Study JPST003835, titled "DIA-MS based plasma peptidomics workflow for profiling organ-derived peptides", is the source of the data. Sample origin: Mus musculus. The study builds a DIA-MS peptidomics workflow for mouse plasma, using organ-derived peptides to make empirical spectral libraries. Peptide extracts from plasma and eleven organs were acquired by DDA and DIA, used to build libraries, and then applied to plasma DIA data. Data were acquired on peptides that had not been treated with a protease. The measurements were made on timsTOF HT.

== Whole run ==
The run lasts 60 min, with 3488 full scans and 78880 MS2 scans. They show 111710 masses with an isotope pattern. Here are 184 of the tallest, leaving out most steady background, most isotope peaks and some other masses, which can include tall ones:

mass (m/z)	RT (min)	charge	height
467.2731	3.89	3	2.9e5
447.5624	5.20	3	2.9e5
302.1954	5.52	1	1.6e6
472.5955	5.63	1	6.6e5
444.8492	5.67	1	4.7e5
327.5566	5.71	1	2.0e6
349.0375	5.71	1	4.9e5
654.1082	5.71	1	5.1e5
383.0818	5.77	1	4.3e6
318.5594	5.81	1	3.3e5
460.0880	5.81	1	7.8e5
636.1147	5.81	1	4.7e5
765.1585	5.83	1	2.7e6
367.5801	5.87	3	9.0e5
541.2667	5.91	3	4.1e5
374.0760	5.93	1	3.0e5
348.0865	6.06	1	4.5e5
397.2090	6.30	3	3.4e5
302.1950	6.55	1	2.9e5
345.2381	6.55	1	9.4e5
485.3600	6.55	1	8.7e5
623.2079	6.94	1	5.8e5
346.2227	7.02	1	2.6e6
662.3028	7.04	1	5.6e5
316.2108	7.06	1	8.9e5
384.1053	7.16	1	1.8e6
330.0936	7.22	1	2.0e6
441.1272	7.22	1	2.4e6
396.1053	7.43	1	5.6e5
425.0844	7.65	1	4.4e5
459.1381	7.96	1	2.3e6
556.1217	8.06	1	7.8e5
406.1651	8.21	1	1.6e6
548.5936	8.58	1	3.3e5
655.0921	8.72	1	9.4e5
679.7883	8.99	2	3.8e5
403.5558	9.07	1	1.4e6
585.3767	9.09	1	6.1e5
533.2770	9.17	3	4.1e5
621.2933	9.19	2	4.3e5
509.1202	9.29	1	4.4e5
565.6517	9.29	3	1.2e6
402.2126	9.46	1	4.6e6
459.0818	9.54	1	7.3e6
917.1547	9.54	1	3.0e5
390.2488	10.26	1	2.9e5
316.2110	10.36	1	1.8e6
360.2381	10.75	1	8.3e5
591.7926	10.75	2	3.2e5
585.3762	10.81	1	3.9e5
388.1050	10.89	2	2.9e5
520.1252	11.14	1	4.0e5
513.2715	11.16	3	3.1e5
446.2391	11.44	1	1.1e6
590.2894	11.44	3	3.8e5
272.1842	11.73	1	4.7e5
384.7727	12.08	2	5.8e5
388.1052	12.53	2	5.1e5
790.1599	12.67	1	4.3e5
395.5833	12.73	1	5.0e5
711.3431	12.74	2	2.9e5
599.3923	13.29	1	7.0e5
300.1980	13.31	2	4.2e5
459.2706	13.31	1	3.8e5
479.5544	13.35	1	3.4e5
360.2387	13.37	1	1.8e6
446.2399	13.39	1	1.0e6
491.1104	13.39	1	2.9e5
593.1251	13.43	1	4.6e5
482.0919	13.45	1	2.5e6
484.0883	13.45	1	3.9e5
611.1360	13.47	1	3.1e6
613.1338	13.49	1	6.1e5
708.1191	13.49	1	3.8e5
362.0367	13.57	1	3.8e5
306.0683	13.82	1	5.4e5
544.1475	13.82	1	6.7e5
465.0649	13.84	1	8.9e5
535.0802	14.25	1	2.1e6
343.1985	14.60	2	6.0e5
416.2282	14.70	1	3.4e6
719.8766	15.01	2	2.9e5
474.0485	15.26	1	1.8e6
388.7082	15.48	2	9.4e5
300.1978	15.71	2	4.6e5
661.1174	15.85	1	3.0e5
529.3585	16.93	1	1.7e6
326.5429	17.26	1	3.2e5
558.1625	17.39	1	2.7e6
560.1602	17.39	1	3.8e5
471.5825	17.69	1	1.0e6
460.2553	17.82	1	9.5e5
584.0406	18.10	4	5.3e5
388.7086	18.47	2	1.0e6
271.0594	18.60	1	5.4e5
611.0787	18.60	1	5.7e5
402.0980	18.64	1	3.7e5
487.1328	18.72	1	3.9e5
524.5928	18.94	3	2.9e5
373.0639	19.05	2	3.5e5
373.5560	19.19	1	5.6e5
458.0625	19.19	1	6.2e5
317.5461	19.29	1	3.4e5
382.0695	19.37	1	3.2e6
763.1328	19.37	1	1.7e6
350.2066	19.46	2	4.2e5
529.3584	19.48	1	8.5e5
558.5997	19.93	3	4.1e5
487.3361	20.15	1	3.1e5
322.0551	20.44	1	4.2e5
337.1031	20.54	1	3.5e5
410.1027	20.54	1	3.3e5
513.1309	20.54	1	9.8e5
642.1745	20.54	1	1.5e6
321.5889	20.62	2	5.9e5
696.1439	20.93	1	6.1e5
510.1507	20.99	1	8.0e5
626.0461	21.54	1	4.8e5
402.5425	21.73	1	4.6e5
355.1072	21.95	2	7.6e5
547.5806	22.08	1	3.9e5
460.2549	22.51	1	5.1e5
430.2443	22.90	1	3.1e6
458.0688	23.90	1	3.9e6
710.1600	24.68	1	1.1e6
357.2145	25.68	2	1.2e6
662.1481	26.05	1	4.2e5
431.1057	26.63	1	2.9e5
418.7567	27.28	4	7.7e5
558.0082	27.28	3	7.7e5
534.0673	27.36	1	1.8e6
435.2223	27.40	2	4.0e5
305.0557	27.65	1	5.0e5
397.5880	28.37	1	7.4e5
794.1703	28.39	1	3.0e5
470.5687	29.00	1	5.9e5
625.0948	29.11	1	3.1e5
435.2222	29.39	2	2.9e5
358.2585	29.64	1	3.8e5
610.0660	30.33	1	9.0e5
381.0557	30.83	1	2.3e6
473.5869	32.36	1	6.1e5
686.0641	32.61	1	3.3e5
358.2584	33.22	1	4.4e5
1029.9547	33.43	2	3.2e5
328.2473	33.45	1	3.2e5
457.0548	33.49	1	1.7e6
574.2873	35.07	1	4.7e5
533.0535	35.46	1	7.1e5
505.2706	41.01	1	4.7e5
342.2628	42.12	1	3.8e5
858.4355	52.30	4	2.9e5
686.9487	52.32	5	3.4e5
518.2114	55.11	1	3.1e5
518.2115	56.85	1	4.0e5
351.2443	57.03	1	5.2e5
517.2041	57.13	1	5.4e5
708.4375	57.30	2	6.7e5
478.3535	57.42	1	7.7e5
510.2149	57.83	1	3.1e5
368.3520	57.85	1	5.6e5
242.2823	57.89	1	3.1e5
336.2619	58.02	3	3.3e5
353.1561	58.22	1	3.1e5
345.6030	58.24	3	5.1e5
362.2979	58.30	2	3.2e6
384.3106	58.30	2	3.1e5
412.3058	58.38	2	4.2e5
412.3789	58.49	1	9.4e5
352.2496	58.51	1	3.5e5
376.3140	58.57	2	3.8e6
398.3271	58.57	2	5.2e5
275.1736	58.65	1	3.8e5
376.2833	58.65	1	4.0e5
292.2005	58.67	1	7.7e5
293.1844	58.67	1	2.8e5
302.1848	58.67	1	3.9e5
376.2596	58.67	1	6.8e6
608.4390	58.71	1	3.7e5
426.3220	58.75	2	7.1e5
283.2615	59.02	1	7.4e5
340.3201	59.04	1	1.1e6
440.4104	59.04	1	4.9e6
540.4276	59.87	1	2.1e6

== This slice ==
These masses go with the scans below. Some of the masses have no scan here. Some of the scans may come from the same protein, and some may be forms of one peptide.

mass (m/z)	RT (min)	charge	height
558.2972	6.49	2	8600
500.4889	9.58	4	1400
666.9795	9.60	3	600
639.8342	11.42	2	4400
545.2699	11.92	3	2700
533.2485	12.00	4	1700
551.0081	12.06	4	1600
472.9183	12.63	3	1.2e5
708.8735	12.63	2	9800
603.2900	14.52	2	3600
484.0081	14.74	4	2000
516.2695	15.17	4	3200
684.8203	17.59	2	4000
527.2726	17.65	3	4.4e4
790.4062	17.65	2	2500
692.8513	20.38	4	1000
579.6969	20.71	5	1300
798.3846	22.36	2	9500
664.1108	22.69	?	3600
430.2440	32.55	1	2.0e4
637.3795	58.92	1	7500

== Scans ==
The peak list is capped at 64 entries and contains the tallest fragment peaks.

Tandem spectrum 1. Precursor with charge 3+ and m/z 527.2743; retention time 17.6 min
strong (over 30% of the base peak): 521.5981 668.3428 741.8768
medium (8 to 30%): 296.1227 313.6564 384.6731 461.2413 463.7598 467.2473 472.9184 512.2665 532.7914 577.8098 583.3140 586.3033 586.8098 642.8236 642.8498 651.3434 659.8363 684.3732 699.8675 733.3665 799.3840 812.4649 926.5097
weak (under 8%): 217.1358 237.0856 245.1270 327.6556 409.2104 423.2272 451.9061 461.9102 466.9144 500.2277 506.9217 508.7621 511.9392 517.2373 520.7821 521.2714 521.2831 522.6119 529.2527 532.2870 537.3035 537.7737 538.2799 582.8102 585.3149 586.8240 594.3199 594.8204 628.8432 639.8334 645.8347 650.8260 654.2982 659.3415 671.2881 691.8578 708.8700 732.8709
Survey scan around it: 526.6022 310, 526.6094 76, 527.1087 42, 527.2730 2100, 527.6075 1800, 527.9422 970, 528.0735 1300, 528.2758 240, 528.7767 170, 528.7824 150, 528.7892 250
Peaks accounted for:
ion	m/z
y2 +NY	296.1227
y3 +L	409.2104
y4 +K	537.3035
y5 +F	684.3732
y6 +K	812.4649
y7 +N	926.5097
y7^2+	463.7598
y8^2+ +H	532.2870
y9^2+ +T	582.8102
y10^2+ +N	639.8334
y11^2+ +G	668.3428
y12^2+ +F	741.8768
b2 +PF	245.1270
b5 +GNT	517.2373
b6 +H	654.2982
b6^2+	327.6556
b7^2+ +N	384.6731
b10^2+ +KFK	586.3033
b11^2+ +L	642.8498
b12^2+ +N	699.8675
y11-18^2+	659.3415
y11-17^2+	659.8363
y12-18^2+	732.8709
y12-17^2+	733.3665
a2	217.1358
precursor-18^3+	521.2714
precursor-17^3+	521.5981
y8^2+ 13C	532.7914
b10^2+ 13C	586.8098
Candidate: PFGNTHNKFKLNY
Assignment confidence: almost certain, 99%

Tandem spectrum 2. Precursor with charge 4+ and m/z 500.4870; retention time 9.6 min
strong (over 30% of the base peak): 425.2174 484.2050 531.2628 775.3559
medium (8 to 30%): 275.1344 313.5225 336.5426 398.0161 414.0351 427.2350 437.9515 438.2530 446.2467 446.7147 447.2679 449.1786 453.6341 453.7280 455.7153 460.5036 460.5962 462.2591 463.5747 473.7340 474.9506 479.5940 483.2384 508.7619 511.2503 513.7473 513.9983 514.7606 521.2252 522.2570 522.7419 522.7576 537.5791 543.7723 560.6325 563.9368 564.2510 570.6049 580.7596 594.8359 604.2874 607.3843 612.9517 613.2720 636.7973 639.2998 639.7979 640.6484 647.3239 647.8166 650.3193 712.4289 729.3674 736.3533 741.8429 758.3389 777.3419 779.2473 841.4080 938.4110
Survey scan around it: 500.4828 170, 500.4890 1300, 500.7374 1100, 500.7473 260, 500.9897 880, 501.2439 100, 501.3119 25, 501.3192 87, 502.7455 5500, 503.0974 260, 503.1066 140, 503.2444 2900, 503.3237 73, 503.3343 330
Peaks accounted for:
ion	m/z
y4	521.2252
y6 +SK	736.3533
y7^2+ +L	425.2174
y9^2+ +PD	531.2628
y12^2+ +EEY	741.8429
y13^3+ +Q	537.5791
b6	775.3559
b7 +Y	938.4110
y8-18^2+	473.7340
y9-18^2+	522.2570
y9-17^2+	522.7419
y10-17^2+	604.2874
b2-17	275.1344
b6-17	758.3389
internal-PQEE	484.2050
y9-18^2+ 13C	522.7576
Candidate: YKPQEEYPDLSKHNNH
Assignment confidence: highly likely, 90%

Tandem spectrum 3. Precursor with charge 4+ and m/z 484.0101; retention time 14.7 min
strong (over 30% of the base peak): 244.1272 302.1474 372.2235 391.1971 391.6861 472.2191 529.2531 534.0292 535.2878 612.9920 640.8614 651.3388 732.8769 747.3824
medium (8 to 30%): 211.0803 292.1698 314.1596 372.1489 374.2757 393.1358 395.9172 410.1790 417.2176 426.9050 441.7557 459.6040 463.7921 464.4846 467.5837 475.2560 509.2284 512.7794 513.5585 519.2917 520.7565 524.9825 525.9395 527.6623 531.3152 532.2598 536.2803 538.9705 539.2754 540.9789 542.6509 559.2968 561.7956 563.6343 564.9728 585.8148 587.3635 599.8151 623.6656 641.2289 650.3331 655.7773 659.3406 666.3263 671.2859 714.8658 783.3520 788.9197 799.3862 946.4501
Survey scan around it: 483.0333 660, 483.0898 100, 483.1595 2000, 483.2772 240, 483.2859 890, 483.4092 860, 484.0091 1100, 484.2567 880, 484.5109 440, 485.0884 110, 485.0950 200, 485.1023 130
Peaks accounted for:
ion	m/z
y2 +PQ	244.1272
y3 +K	372.2235
y4 +Y	535.2878
y8^2+	519.2917
y14^3+	563.6343
b3 +PFG	302.1474
Candidate: PFGNTHNKFKLNYKPQ
Assignment confidence: highly likely, 90%

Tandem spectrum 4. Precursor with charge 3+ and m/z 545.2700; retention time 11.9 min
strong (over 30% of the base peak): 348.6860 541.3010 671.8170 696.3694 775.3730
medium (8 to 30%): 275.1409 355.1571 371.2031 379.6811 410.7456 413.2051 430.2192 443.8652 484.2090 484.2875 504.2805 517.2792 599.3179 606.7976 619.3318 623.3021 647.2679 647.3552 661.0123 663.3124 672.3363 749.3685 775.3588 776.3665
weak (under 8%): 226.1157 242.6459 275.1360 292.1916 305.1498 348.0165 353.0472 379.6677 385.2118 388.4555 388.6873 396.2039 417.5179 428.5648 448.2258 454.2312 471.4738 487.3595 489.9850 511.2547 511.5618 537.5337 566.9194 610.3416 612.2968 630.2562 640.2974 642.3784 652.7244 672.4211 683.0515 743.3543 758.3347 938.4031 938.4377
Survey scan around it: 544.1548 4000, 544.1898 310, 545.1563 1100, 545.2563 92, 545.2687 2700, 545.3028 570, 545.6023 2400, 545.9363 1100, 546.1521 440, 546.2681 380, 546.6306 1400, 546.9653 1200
Peaks accounted for:
ion	m/z
y3 +SKH	371.2031
y4 +L	484.2875
y4^2+	242.6459
y5 +D	599.3179
y6 +P	696.3694
y6^2+	348.6860
y7^2+ +Y	430.2192
y10^2+ +QEE	623.3021
y11^2+ +P	671.8170
b4	517.2792
b6 +EE	775.3588
b7 +Y	938.4377
y11-17^2+	663.3124
b2-17	275.1409
b6-17	758.3347
b6-17^2+	379.6677
internal-PDLS	413.2051
internal-PDLSK	541.3010
internal-PQEEY	647.2679
Candidate: YKPQEEYPDLSKH
Assignment confidence: almost certain, 99%

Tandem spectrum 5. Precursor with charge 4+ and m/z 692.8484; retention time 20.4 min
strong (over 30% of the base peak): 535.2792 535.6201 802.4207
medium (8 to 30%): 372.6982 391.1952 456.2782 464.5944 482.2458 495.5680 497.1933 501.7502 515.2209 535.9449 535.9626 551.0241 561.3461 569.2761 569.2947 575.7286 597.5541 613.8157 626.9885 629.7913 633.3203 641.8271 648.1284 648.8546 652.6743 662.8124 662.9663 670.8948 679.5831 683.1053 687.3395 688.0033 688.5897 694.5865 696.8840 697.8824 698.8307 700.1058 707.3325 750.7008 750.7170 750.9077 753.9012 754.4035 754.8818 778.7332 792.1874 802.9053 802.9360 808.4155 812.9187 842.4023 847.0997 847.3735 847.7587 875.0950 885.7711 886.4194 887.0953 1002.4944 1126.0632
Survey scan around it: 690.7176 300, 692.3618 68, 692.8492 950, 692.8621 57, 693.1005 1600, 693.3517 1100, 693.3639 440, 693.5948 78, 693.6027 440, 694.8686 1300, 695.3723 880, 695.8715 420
Peaks accounted for:
ion	m/z
y5	561.3461
y12^3+	464.5944
y13^2+ +D	753.9012
y14^2+ +P	802.4207
y14^3+	535.2792
y19^3+	750.7008
y21^3+ +YK	847.7587
y22^3+ +N	885.7711
b3 +LNY	391.1952
b6^2+ +KPQ	372.6982
b8 +EE	1002.4944
b8^2+	501.7502
b14^3+	569.2947
precursor-17^4+	688.5897
internal-NNHM	497.1933
y13^2+ 13C	754.4035
Candidate: LNYKPQEEYPDLSKHNNHMAKVL
Assignment confidence: highly likely, 95%

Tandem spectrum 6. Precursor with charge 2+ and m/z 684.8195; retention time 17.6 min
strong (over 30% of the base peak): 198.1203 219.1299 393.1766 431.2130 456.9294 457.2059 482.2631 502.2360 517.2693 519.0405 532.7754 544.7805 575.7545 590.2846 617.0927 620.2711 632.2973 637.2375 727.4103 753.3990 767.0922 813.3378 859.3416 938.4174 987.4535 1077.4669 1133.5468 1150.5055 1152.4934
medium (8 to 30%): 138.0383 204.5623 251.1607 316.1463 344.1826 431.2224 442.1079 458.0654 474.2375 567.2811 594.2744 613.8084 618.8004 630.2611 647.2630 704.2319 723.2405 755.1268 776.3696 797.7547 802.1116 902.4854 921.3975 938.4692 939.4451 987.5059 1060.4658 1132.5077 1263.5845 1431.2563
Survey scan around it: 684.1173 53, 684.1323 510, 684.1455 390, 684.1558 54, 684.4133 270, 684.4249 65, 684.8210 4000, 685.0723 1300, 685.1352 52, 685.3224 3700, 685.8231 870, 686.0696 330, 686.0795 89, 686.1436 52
Against scan 4, the neutral mass is about 265.16 Da lighter. The peaks in common include scan 4's b4 and b7. Moved by the same mass: scan 4's y4 to 219.1299 (y2 here), y6 to 431.2130 (y4 here).
Peaks accounted for:
ion	m/z
y2 +LS	219.1299
y4 +PD	431.2130
y5 +Y	594.2744
y9	1077.4669
b4	517.2693
b7 +EEY	938.4174
b9 +PD	1150.5055
b9^2+	575.7545
b10 +L	1263.5845
b10^2+	632.2973
y3-18	316.1463
b7-17	921.3975
b9-18	1132.5077
internal-PQEEY	647.2630
Candidate: YKPQEEYPDLS
Assignment confidence: almost certain, 99%

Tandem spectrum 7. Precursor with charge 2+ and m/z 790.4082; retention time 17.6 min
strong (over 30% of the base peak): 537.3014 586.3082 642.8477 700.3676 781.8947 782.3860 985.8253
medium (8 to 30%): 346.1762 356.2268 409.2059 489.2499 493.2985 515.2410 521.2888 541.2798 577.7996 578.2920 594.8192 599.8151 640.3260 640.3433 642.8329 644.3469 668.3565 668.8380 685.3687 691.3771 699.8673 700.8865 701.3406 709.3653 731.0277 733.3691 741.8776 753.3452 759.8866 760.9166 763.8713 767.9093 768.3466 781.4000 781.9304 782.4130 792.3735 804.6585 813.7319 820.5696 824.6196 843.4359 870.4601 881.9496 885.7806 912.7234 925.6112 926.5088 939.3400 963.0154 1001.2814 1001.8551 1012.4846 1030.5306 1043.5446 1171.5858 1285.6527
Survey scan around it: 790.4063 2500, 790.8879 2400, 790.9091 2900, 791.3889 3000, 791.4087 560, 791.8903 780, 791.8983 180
The same neutral mass as scan 1, in a different charge state and at about the same time. Shared peaks include scan 1's b10^2+, b11^2+, b12^2+, y3, y4, y7, y11^2+ and y12^2+.
Peaks accounted for:
ion	m/z
y3 +LNY	409.2059
y4 +K	537.3014
y7 +NKF	926.5088
y11^2+	668.3565
y12^2+ +F	741.8776
b7	768.3466
b10 +KFK	1171.5858
b10^2+	586.3082
b11^2+ +L	642.8477
b12^2+ +N	699.8673
y12-17^2+	733.3691
b10-17^2+	577.7996
precursor-18^2+	781.4000
precursor-17^2+	781.8947
internal-KLN	356.2268
Candidate: PFGNTHNKFKLNY
Assignment confidence: almost certain, 99%

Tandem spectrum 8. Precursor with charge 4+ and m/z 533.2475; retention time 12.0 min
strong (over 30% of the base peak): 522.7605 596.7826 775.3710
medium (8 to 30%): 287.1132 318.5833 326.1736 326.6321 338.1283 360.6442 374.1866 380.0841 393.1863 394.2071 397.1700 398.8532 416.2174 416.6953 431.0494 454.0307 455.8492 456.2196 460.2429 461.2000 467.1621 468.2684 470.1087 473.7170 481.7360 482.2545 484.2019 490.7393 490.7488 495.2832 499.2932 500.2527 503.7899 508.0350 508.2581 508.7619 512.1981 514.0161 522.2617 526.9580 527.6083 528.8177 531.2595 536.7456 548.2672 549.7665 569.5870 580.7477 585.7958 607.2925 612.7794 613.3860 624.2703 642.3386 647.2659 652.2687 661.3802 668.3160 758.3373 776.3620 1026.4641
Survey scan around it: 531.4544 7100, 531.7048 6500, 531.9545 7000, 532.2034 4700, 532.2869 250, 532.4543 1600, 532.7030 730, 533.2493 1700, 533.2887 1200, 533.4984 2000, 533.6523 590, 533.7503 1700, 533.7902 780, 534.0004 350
Compared with scan 2, the neutral mass is about 131.04 Da heavier. Shared peaks include scan 2's b6. Shifted by that mass, divided by the ion's charge: scan 2's y4 to 652.2687 (y5 here), y7^2+ to 490.7393 (y8^2+ here), y9^2+ to 596.7826 (y10^2+ here).
Peaks accounted for:
ion	m/z
y2 +HM	287.1132
y5 +HNN	652.2687
y5^2+	326.6321
y8^2+ +LSK	490.7393
y10^2+ +PD	596.7826
b6	775.3710
y8-18^2+	481.7360
b4-17	500.2527
b6-17	758.3373
b7-17^2+	461.2000
internal-PDL	326.1736
internal-PQEE	484.2019
internal-PQEEY	647.2659
Candidate: YKPQEEYPDLSKHNNHM
Assignment confidence: highly likely, 90%

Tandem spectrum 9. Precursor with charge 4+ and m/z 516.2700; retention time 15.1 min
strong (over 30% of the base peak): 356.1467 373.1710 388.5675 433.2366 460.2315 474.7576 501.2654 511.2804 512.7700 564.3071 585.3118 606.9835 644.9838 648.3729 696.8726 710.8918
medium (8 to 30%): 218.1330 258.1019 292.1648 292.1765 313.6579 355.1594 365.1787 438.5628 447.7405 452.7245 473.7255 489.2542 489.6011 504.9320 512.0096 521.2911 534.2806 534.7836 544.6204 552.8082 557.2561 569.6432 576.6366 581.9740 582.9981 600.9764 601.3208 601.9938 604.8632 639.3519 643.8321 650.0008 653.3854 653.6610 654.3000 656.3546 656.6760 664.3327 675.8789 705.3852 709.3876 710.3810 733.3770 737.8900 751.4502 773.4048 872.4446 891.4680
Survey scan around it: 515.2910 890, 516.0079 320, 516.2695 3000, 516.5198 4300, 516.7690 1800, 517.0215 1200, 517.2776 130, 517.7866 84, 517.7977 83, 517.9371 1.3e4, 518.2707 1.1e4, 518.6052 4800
Relative to scan 3, this peptide measures about 129.04 Da heavier. Shifted by that mass: that scan's y2 to 373.1710 (y3 here), y3 to 501.2654 (y4 here), y4 to 664.3327 (y5 here).
Peaks accounted for:
ion	m/z
y3 +PQE	373.1710
y4 +K	501.2654
y5 +Y	664.3327
y7 +LN	891.4680
y12^2+	773.4048
b6	654.3000
y3-18	355.1594
y3-17	356.1467
y10-17^2+	639.3519
y14-17^2+	872.4446
precursor-17^4+	512.0096
Candidate: PFGNTHNKFKLNYKPQE
Assignment confidence: highly likely, 90%

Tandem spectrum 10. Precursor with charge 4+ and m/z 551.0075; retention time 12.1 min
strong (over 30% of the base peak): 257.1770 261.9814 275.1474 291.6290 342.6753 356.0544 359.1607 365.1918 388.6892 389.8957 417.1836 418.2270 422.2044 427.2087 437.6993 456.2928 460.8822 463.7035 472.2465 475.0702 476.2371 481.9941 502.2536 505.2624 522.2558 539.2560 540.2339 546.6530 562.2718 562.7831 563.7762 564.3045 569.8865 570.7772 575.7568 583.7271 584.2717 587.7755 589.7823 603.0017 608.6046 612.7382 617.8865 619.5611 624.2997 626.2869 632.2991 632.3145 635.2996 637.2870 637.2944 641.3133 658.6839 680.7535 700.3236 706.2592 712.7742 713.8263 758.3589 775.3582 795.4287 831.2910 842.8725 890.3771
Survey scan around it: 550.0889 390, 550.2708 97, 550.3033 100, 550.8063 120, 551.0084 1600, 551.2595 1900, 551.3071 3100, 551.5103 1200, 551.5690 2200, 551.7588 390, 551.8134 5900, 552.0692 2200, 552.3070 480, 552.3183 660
Peaks accounted for:
ion	m/z
y12^2+	713.8263
y14^2+ +EE	842.8725
y16^3+ +PQ	637.2870
b6	775.3582
b9^2+ +YPD	575.7568
b10^2+ +L	632.2991
b13^3+ +SKH	539.2560
y6-17	706.2592
Candidate: YKPQEEYPDLSKHNNHMA
Assignment confidence: highly likely, 90%

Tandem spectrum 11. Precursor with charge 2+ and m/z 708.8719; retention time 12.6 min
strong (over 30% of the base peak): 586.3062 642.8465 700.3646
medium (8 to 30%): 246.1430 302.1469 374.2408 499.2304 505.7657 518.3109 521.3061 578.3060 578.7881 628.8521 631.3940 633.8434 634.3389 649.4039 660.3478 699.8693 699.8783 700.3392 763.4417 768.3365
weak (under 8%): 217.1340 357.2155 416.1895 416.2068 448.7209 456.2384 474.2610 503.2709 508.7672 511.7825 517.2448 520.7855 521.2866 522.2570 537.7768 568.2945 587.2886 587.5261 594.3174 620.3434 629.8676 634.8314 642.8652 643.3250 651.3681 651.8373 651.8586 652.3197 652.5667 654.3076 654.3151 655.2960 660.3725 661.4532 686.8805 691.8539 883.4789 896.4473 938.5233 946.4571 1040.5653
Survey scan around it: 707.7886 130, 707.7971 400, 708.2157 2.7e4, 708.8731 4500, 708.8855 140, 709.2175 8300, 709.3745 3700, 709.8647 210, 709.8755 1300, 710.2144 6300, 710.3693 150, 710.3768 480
Relative to scan 1, this peptide measures about 163.07 Da lighter. The peaks in common include scan 1's b5, b6, b10^2+ and b11^2+. Shifted by that mass: scan 1's y3 to 246.1430 (y2 here), y4 to 374.2408 (y3 here), y5 to 521.3061 (y4 here), y6 to 649.4039 (y5 here), y7 to 763.4417 (y6 here).
Peaks accounted for:
ion	m/z
y2 +LN	246.1430
y3 +K	374.2408
y4 +F	521.3061
y5 +K	649.4039
y6 +N	763.4417
y11^2+	660.3478
b3 +PFG	302.1469
b4 +N	416.1895
b5 +T	517.2448
b6 +H	654.3076
b7 +N	768.3365
b8 +K	896.4473
b8^2+	448.7209
b9^2+ +F	522.2570
b10^2+ +K	586.3062
b11^2+ +L	642.8465
y3-17	357.2155
y7-17	883.4789
y10-17^2+	578.3060
y11-17^2+	651.8373
b5-18	499.2304
b11-18^2+	633.8434
b11-17^2+	634.3389
a2	217.1340
precursor-18^2+	699.8693
precursor-17^2+	700.3646
internal-NKFK	518.3109
Candidate: PFGNTHNKFKLN
Assignment confidence: almost certain, 99%

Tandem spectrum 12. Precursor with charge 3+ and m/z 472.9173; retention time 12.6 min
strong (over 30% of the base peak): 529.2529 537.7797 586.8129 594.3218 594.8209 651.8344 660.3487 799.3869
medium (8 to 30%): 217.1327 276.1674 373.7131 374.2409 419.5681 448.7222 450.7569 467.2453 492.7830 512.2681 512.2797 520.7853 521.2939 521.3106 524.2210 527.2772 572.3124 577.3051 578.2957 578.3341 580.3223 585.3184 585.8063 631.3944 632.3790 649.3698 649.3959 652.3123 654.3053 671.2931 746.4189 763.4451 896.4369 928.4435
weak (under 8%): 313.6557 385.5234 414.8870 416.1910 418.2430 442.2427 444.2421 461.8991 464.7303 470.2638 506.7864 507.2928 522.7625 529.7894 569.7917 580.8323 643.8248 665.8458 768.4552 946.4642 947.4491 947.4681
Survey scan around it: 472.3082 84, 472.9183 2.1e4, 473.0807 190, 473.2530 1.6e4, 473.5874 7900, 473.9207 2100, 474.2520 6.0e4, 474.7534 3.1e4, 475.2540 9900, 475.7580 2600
Same neutral mass as scan 11, in a different charge state and at about the same time. Shared peaks include that scan's b6, b8, b8^2+, y3, y4, y5, y6 and y11^2+.
Peaks accounted for:
ion	m/z
y3 +KLN	374.2409
y4 +F	521.3106
y5 +K	649.3959
y6 +N	763.4451
y7^2+ +H	450.7569
y10^2+ +GNT	586.8129
y11^2+ +F	660.3487
b4	416.1910
b6 +TH	654.3053
b8 +NK	896.4369
b8^2+	448.7222
y5-17	632.3790
y6-17	746.4189
y6-17^2+	373.7131
y7-17^2+	442.2427
y10-17^2+	578.2957
y11-17^2+	651.8344
b10-18^2+	577.3051
a2	217.1327
precursor-17^3+	467.2453
internal-HNKF	527.2772
Candidate: PFGNTHNKFKLN
Assignment confidence: almost certain, 99%

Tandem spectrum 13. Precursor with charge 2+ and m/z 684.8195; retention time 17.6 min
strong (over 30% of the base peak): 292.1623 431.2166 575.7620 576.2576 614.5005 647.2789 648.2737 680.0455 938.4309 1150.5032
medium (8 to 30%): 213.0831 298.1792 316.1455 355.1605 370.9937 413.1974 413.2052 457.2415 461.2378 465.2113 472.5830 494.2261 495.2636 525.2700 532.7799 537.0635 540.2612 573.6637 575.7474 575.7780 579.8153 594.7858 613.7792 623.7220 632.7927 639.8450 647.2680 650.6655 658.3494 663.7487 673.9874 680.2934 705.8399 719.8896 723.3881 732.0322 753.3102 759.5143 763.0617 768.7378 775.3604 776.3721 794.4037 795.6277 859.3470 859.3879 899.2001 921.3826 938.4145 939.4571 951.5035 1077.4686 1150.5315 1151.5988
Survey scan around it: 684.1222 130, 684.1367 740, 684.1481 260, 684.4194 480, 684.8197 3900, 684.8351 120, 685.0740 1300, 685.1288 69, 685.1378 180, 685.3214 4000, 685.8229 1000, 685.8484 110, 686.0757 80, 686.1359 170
Same precursor as scan 6 and at about the same time. The peaks in common include that scan's b7, b9, b9^2+, y4 and y9.
Peaks accounted for:
ion	m/z
y4	431.2166
y9	1077.4686
b2 +YK	292.1623
b6	775.3604
b7 +Y	938.4309
b9 +PD	1150.5032
b9^2+	575.7620
y3-18	316.1455
y4-18	413.2052
y5-18	576.2576
y10-17^2+	594.7858
b7-17	921.3826
internal-PQE	355.1605
internal-PQEEY	647.2680
Candidate: YKPQEEYPDLS
Assignment confidence: highly likely, 90%

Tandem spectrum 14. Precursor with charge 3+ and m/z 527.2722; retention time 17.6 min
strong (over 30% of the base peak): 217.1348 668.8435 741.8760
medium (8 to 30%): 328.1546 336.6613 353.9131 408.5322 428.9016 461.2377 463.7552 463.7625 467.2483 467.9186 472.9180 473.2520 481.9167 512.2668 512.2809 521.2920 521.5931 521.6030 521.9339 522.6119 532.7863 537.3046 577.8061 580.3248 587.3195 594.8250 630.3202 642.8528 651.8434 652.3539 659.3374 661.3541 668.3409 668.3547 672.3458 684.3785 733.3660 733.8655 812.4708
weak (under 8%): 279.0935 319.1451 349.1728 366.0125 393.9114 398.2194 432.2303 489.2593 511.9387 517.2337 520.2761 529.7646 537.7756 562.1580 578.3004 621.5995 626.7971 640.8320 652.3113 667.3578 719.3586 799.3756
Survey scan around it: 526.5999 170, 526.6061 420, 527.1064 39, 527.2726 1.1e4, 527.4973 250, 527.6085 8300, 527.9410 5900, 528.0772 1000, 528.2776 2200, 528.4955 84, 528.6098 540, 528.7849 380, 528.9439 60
Same precursor as scan 1 and at about the same time. The peaks in common include that scan's b5, b11^2+, y4, y5, y6, y7^2+, y11^2+ and y12^2+.
Peaks accounted for:
ion	m/z
y4	537.3046
y5 +F	684.3785
y6 +K	812.4708
y7^2+ +N	463.7552
y11^2+	668.3409
y12^2+ +F	741.8760
b5	517.2337
b11^2+	642.8528
y2-17	279.0935
y4-17	520.2761
y5-17	667.3578
y6-17^2+	398.2194
y11-18^2+	659.3374
y12-17^2+	733.3660
b6-17^2+	319.1451
a2	217.1348
precursor-17^3+	521.5931
y12-17^2+ 13C	733.8655
Candidate: PFGNTHNKFKLNY
Assignment confidence: almost certain, 99%

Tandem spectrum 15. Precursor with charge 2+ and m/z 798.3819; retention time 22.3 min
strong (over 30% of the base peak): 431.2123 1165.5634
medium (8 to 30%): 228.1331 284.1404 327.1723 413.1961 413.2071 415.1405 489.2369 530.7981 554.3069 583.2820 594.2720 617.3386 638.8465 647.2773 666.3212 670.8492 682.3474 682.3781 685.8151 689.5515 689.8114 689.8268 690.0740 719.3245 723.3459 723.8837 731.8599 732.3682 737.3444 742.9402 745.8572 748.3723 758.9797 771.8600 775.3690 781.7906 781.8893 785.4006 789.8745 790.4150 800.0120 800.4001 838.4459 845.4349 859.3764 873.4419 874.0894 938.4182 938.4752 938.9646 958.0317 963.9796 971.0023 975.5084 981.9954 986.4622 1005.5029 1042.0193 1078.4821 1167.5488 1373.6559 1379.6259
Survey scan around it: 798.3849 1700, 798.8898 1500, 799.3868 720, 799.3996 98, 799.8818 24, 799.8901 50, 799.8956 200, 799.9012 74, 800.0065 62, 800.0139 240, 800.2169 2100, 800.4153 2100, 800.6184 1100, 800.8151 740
Against scan 6, this peptide measures about 227.12 Da heavier. Shared peaks include scan 6's y4 and y5. Shifted by that mass, divided by the ion's charge: that scan's b10^2+ to 745.8572 (b12^2+ here).
Peaks accounted for:
ion	m/z
y4	431.2123
y5 +Y	594.2720
b2 +LN	228.1331
b7	873.4419
b9^2+ +EY	583.2820
b12^2+ +PDL	745.8572
y4-18	413.2071
b12-17^2+	737.3444
precursor-17^2+	789.8745
Candidate: LNYKPQEEYPDLS
Assignment confidence: highly likely, 90%

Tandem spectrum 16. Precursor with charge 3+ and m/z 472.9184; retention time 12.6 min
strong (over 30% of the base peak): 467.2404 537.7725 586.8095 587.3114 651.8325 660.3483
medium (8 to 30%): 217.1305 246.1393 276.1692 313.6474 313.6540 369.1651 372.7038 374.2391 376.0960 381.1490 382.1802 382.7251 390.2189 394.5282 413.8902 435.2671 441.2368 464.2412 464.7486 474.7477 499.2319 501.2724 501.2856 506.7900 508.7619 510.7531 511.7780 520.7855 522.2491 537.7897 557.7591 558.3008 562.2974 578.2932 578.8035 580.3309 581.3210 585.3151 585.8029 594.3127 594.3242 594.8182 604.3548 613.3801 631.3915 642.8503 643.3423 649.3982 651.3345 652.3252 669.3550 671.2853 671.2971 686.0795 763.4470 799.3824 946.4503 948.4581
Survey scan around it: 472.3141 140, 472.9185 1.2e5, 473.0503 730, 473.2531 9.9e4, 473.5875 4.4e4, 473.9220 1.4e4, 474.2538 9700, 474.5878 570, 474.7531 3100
Same precursor as scan 12 and at about the same time. Recurring here: that scan's y3, y5, y6, y10^2+ and y11^2+.
Peaks accounted for:
ion	m/z
y3 +KLN	374.2391
y5 +KF	649.3982
y6 +N	763.4470
y8^2+ +TH	501.2856
y9^2+ +N	558.3008
y10^2+ +G	586.8095
y11^2+ +F	660.3483
b9^2+	522.2491
b11^2+ +KL	642.8503
y10-17^2+	578.2932
y11-18^2+	651.3345
y11-17^2+	651.8325
b5-18	499.2319
a2	217.1305
precursor-17^3+	467.2404
y10^2+ 13C	587.3114
Candidate: PFGNTHNKFKLN
Assignment confidence: almost certain, 99%

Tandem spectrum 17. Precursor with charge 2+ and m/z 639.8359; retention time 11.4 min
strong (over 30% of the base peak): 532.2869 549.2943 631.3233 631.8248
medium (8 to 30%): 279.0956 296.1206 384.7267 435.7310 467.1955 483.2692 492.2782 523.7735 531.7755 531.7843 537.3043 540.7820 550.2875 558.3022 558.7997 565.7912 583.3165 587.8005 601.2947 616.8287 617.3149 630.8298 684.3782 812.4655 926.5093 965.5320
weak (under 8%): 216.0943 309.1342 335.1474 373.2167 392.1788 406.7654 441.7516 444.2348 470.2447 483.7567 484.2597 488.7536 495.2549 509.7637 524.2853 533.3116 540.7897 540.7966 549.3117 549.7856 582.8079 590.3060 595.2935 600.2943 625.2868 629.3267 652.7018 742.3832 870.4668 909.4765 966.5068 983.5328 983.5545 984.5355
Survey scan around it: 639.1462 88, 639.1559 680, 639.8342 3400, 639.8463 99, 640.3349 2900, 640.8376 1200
Against scan 14, this peptide measures about 301.14 Da lighter. Shared peaks include scan 14's y4, y5 and y6. Shifted by that mass, divided by the ion's charge: that scan's b5 to 216.0943 (b2 here), b11^2+ to 492.2782 (b8^2+ here).
Peaks accounted for:
ion	m/z
y2 +NY	296.1206
y4 +KL	537.3043
y5 +F	684.3782
y6 +K	812.4655
y7 +N	926.5093
y8^2+ +H	532.2869
y9^2+ +T	582.8079
b2 +NT	216.0943
b4 +HN	467.1955
b5 +K	595.2935
b7 +FK	870.4668
b7^2+	435.7310
b8 +L	983.5328
b8^2+	492.2782
b9^2+ +N	549.2943
y2-17	279.0956
y3-17	392.1788
y7-17	909.4765
y8-17^2+	523.7735
b3-18	335.1474
b8-18	965.5320
b8-17	966.5068
b8-18^2+	483.2692
b8-17^2+	483.7567
b9-17^2+	540.7820
precursor-18^2+	630.8298
precursor-17^2+	631.3233
b8-17^2+ 13C	484.2597
precursor-17^2+ 13C	631.8248
b8 13C	984.5355
Candidate: NTHNKFKLNY
Assignment confidence: almost certain, 99%

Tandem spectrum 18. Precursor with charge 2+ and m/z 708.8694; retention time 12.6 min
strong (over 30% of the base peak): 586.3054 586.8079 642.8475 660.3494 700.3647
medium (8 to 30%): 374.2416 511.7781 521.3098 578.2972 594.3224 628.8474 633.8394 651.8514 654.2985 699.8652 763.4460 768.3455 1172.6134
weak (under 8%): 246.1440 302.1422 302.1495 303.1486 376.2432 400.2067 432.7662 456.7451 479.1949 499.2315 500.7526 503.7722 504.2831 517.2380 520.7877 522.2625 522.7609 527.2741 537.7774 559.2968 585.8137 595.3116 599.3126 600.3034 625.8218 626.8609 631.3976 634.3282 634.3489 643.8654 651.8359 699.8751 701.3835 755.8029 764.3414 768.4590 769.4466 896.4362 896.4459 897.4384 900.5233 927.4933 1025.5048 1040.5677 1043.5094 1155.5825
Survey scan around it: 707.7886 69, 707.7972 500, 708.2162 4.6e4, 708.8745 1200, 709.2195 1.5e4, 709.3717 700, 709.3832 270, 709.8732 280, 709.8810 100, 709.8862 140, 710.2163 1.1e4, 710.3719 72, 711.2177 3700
The same precursor as scan 11 and at about the same time. Shared peaks include that scan's b9^2+, b10^2+, b11^2+, y2, y3, y4, y6 and y11^2+.
Peaks accounted for:
ion	m/z
y2 +LN	246.1440
y3 +K	374.2416
y4 +F	521.3098
y6 +NK	763.4460
y10	1172.6134
y10^2+	586.8079
y11^2+ +F	660.3494
b3 +PFG	302.1495
b5 +NT	517.2380
b6 +H	654.2985
b7 +N	768.3455
b8 +K	896.4362
b9 +F	1043.5094
b9^2+	522.2625
b10^2+ +K	586.3054
b11^2+ +L	642.8475
y4-17	504.2831
y10-17	1155.5825
y10-17^2+	578.2972
y11-17^2+	651.8359
b5-18	499.2315
b9-18	1025.5048
b11-18^2+	633.8394
b11-17^2+	634.3282
precursor-18^2+	699.8652
precursor-17^2+	700.3647
internal-HNKF	527.2741
b9^2+ 13C	522.7609
Candidate: PFGNTHNKFKLN
Assignment confidence: almost certain, 99%

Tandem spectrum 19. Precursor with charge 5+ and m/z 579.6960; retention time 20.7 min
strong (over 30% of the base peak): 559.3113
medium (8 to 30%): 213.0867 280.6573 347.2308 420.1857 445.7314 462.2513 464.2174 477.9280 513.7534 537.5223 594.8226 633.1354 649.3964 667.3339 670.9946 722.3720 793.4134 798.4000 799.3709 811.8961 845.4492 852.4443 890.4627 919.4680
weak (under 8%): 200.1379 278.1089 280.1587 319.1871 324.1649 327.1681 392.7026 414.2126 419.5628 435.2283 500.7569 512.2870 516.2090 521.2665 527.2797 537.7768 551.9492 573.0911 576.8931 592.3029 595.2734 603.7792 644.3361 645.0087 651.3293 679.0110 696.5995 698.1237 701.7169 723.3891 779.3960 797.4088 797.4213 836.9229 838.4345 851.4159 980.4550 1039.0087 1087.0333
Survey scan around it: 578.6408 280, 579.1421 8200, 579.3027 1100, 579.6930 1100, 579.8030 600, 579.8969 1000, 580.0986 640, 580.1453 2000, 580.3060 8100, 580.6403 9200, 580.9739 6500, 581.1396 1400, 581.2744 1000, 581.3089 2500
Peaks accounted for:
ion	m/z
y3 +LSK	347.2308
y4 +D	462.2513
y5 +P	559.3113
y5^2+	280.1587
y6 +Y	722.3720
y7 +E	851.4159
y8 +E	980.4550
y11^2+ +KPQ	667.3339
y19^3+	793.4134
b13^3+	521.2665
b14^2+ +K	845.4492
b18^2+	1087.0333
b19^3+ +Y	779.3960
b9-17^2+	513.7534
b14-17^2+	836.9229
internal-FGNT	420.1857
Candidate: PFGNTHNKFKLNYKPQEEYPDLSK
Assignment confidence: highly likely, 90%

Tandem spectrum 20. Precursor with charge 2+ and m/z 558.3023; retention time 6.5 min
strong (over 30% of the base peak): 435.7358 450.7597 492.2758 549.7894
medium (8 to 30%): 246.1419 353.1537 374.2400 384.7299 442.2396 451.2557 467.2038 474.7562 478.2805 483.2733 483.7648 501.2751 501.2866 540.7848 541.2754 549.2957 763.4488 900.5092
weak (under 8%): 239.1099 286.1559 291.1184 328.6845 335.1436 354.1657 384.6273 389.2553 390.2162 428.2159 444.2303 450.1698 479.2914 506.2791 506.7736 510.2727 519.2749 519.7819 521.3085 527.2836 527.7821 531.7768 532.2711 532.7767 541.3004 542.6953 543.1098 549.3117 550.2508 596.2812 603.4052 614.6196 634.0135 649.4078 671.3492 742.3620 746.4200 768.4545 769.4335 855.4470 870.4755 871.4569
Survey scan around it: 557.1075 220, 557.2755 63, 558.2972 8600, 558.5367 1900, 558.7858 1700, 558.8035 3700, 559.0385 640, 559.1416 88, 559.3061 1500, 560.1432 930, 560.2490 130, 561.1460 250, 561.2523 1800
Relative to scan 17, this peptide measures about 163.07 Da lighter. Shared peaks include that scan's b4, b7^2+ and b8^2+. Shifted by that mass, divided by the ion's charge: scan 17's y4 to 374.2400 (y3 here), y5 to 521.3085 (y4 here), y6 to 649.4078 (y5 here), y7 to 763.4488 (y6 here), y8^2+ to 450.7597 (y7^2+ here).
Peaks accounted for:
ion	m/z
y2 +LN	246.1419
y3 +K	374.2400
y4 +F	521.3085
y5 +K	649.4078
y6 +N	763.4488
y7 +H	900.5092
y7^2+	450.7597
y8^2+ +T	501.2751
b3 +NTH	353.1537
b4 +N	467.2038
b6 +KF	742.3620
b7^2+ +K	435.7358
b8^2+ +L	492.2758
y6-17	746.4200
y7-17^2+	442.2396
b3-18	335.1436
b4-17	450.1698
b8-18^2+	483.2733
b8-17^2+	483.7648
precursor-18^2+	549.2957
precursor-17^2+	549.7894
internal-FKL	389.2553
internal-NKF	390.2162
Candidate: NTHNKFKLN
Assignment confidence: almost certain, 99%

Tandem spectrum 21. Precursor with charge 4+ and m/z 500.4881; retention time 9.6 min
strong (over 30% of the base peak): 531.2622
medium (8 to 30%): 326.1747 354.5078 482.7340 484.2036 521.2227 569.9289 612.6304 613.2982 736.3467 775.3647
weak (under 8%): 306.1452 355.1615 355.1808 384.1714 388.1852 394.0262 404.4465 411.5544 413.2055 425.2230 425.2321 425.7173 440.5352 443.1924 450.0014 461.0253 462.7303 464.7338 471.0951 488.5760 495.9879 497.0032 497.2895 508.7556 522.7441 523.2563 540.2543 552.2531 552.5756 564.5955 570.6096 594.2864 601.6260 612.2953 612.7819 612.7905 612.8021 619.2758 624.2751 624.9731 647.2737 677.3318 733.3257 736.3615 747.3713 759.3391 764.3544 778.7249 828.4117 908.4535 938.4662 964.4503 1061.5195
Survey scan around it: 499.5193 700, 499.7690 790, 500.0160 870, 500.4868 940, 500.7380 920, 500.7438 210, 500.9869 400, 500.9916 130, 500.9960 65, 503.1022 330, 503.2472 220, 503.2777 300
The same precursor as scan 2 and at about the same time. Shared peaks include that scan's b6, y4, y6, y7^2+ and y9^2+.
Peaks accounted for:
ion	m/z
y4	521.2227
y6 +SK	736.3467
y7^2+ +L	425.2230
y8 +D	964.4503
y8^2+	482.7340
y9 +P	1061.5195
y9^2+	531.2622
y9^3+	354.5078
y10^2+ +Y	612.7905
y14^3+	569.9289
y15^3+ +K	612.6304
b6	775.3647
b6^2+	388.1852
y9-17^2+	522.7441
y12-17^2+	733.3257
a6	747.3713
precursor-18^4+	495.9879
internal-PQE	355.1615
internal-PDLS	413.2055
internal-PQEE	484.2036
Candidate: YKPQEEYPDLSKHNNH
Assignment confidence: almost certain, 99%

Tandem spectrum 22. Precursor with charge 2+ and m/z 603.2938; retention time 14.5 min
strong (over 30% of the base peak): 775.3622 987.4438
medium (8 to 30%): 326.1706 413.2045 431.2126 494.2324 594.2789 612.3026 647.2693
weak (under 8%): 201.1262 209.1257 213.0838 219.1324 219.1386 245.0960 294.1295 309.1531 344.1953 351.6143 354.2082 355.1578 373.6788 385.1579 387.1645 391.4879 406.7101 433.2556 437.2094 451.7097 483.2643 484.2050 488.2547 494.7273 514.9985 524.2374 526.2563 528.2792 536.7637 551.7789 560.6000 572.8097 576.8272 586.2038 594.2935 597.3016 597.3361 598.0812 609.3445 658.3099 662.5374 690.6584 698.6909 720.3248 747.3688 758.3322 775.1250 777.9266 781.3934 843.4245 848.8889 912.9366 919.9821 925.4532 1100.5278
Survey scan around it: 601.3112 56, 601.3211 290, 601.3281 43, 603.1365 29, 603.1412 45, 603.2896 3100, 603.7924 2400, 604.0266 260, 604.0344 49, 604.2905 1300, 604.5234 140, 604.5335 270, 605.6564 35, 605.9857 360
Compared with scan 6, this peptide measures about 163.05 Da lighter. Shared peaks include scan 6's y2, y4 and y5. Moved by the same mass, divided by the ion's charge: that scan's b4 to 354.2082 (b3 here), b7 to 775.3622 (b6 here), b9 to 987.4438 (b8 here), b9^2+ to 494.2324 (b8^2+ here), b10 to 1100.5278 (b9 here).
Peaks accounted for:
ion	m/z
y2 +LS	219.1324
y4 +PD	431.2126
y5 +Y	594.2789
b3 +KPQ	354.2082
b4 +E	483.2643
b5 +E	612.3026
b6 +Y	775.3622
b8 +PD	987.4438
b8^2+	494.2324
b9 +L	1100.5278
y2-18	201.1262
y4-18	413.2045
b2-17	209.1257
b5-18	594.2935
b6-17	758.3322
a6	747.3688
internal-PDL	326.1706
internal-PQEE	484.2050
internal-PQEEY	647.2693
Candidate: KPQEEYPDLS
Assignment confidence: highly likely, 90%

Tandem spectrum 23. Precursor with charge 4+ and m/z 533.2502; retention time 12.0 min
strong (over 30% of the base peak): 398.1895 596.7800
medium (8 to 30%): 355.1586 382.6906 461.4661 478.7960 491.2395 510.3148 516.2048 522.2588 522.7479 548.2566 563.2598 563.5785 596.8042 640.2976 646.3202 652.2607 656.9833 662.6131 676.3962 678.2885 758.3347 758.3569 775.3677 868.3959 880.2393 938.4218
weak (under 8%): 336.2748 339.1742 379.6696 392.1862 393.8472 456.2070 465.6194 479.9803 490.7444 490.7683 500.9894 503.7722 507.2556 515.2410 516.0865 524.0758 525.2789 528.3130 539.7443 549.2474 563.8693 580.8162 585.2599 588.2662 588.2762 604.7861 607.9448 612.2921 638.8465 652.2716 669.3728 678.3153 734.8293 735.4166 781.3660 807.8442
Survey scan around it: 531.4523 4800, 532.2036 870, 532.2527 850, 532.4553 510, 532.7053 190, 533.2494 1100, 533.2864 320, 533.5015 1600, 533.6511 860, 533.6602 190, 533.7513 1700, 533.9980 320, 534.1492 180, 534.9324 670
Same precursor as scan 8 and at about the same time. Recurring here: that scan's b6, y5, y8^2+ and y10^2+.
Peaks accounted for:
ion	m/z
y5	652.2607
y8^2+ +LSK	490.7444
y9^2+ +D	548.2566
y10^2+ +P	596.7800
y10^3+	398.1895
y11^2+ +Y	678.3153
b5	646.3202
b6 +E	775.3677
b7 +Y	938.4218
y9-17^2+	539.7443
y10-17^2+	588.2662
b6-17	758.3347
b6-17^2+	379.6696
internal-PQE	355.1586
Candidate: YKPQEEYPDLSKHNNHM
Assignment confidence: highly likely, 90%

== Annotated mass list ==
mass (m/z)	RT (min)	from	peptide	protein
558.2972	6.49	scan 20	NTHNKFKLN	Ckm
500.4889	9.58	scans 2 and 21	YKPQEEYPDLSKHNNH	Ckm
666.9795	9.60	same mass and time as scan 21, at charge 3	YKPQEEYPDLSKHNNH	Ckm
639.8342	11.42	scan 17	NTHNKFKLNY	Ckm
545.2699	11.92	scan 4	YKPQEEYPDLSKH	Ckm
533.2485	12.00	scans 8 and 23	YKPQEEYPDLSKHNNHM	Ckm
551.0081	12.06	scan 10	YKPQEEYPDLSKHNNHMA	Ckm
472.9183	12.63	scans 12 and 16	PFGNTHNKFKLN	Ckm
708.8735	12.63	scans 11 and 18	PFGNTHNKFKLN	Ckm
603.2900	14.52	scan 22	KPQEEYPDLS	Ckm
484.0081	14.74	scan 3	PFGNTHNKFKLNYKPQ	Ckm
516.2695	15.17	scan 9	PFGNTHNKFKLNYKPQE	Ckm
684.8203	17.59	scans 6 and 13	YKPQEEYPDLS	Ckm
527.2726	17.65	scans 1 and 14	PFGNTHNKFKLNY	Ckm
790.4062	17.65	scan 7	PFGNTHNKFKLNY	Ckm
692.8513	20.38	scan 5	LNYKPQEEYPDLSKHNNHMAKVL	Ckm
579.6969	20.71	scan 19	PFGNTHNKFKLNYKPQEEYPDLSK	Ckm
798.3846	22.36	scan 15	LNYKPQEEYPDLS	Ckm
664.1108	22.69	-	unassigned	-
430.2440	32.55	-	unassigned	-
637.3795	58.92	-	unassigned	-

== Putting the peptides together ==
- Scans 1, 2, 3, 4, 5, 6, 7, 8, 9, 10, 11, 12, 13, 14, 15, 16, 17, 18, 19, 20, 21, 22 and 23: 15 peptides of Creatine kinase M-type (Ckm, P07310). These scans cover residues 2-34 of its 381 residues.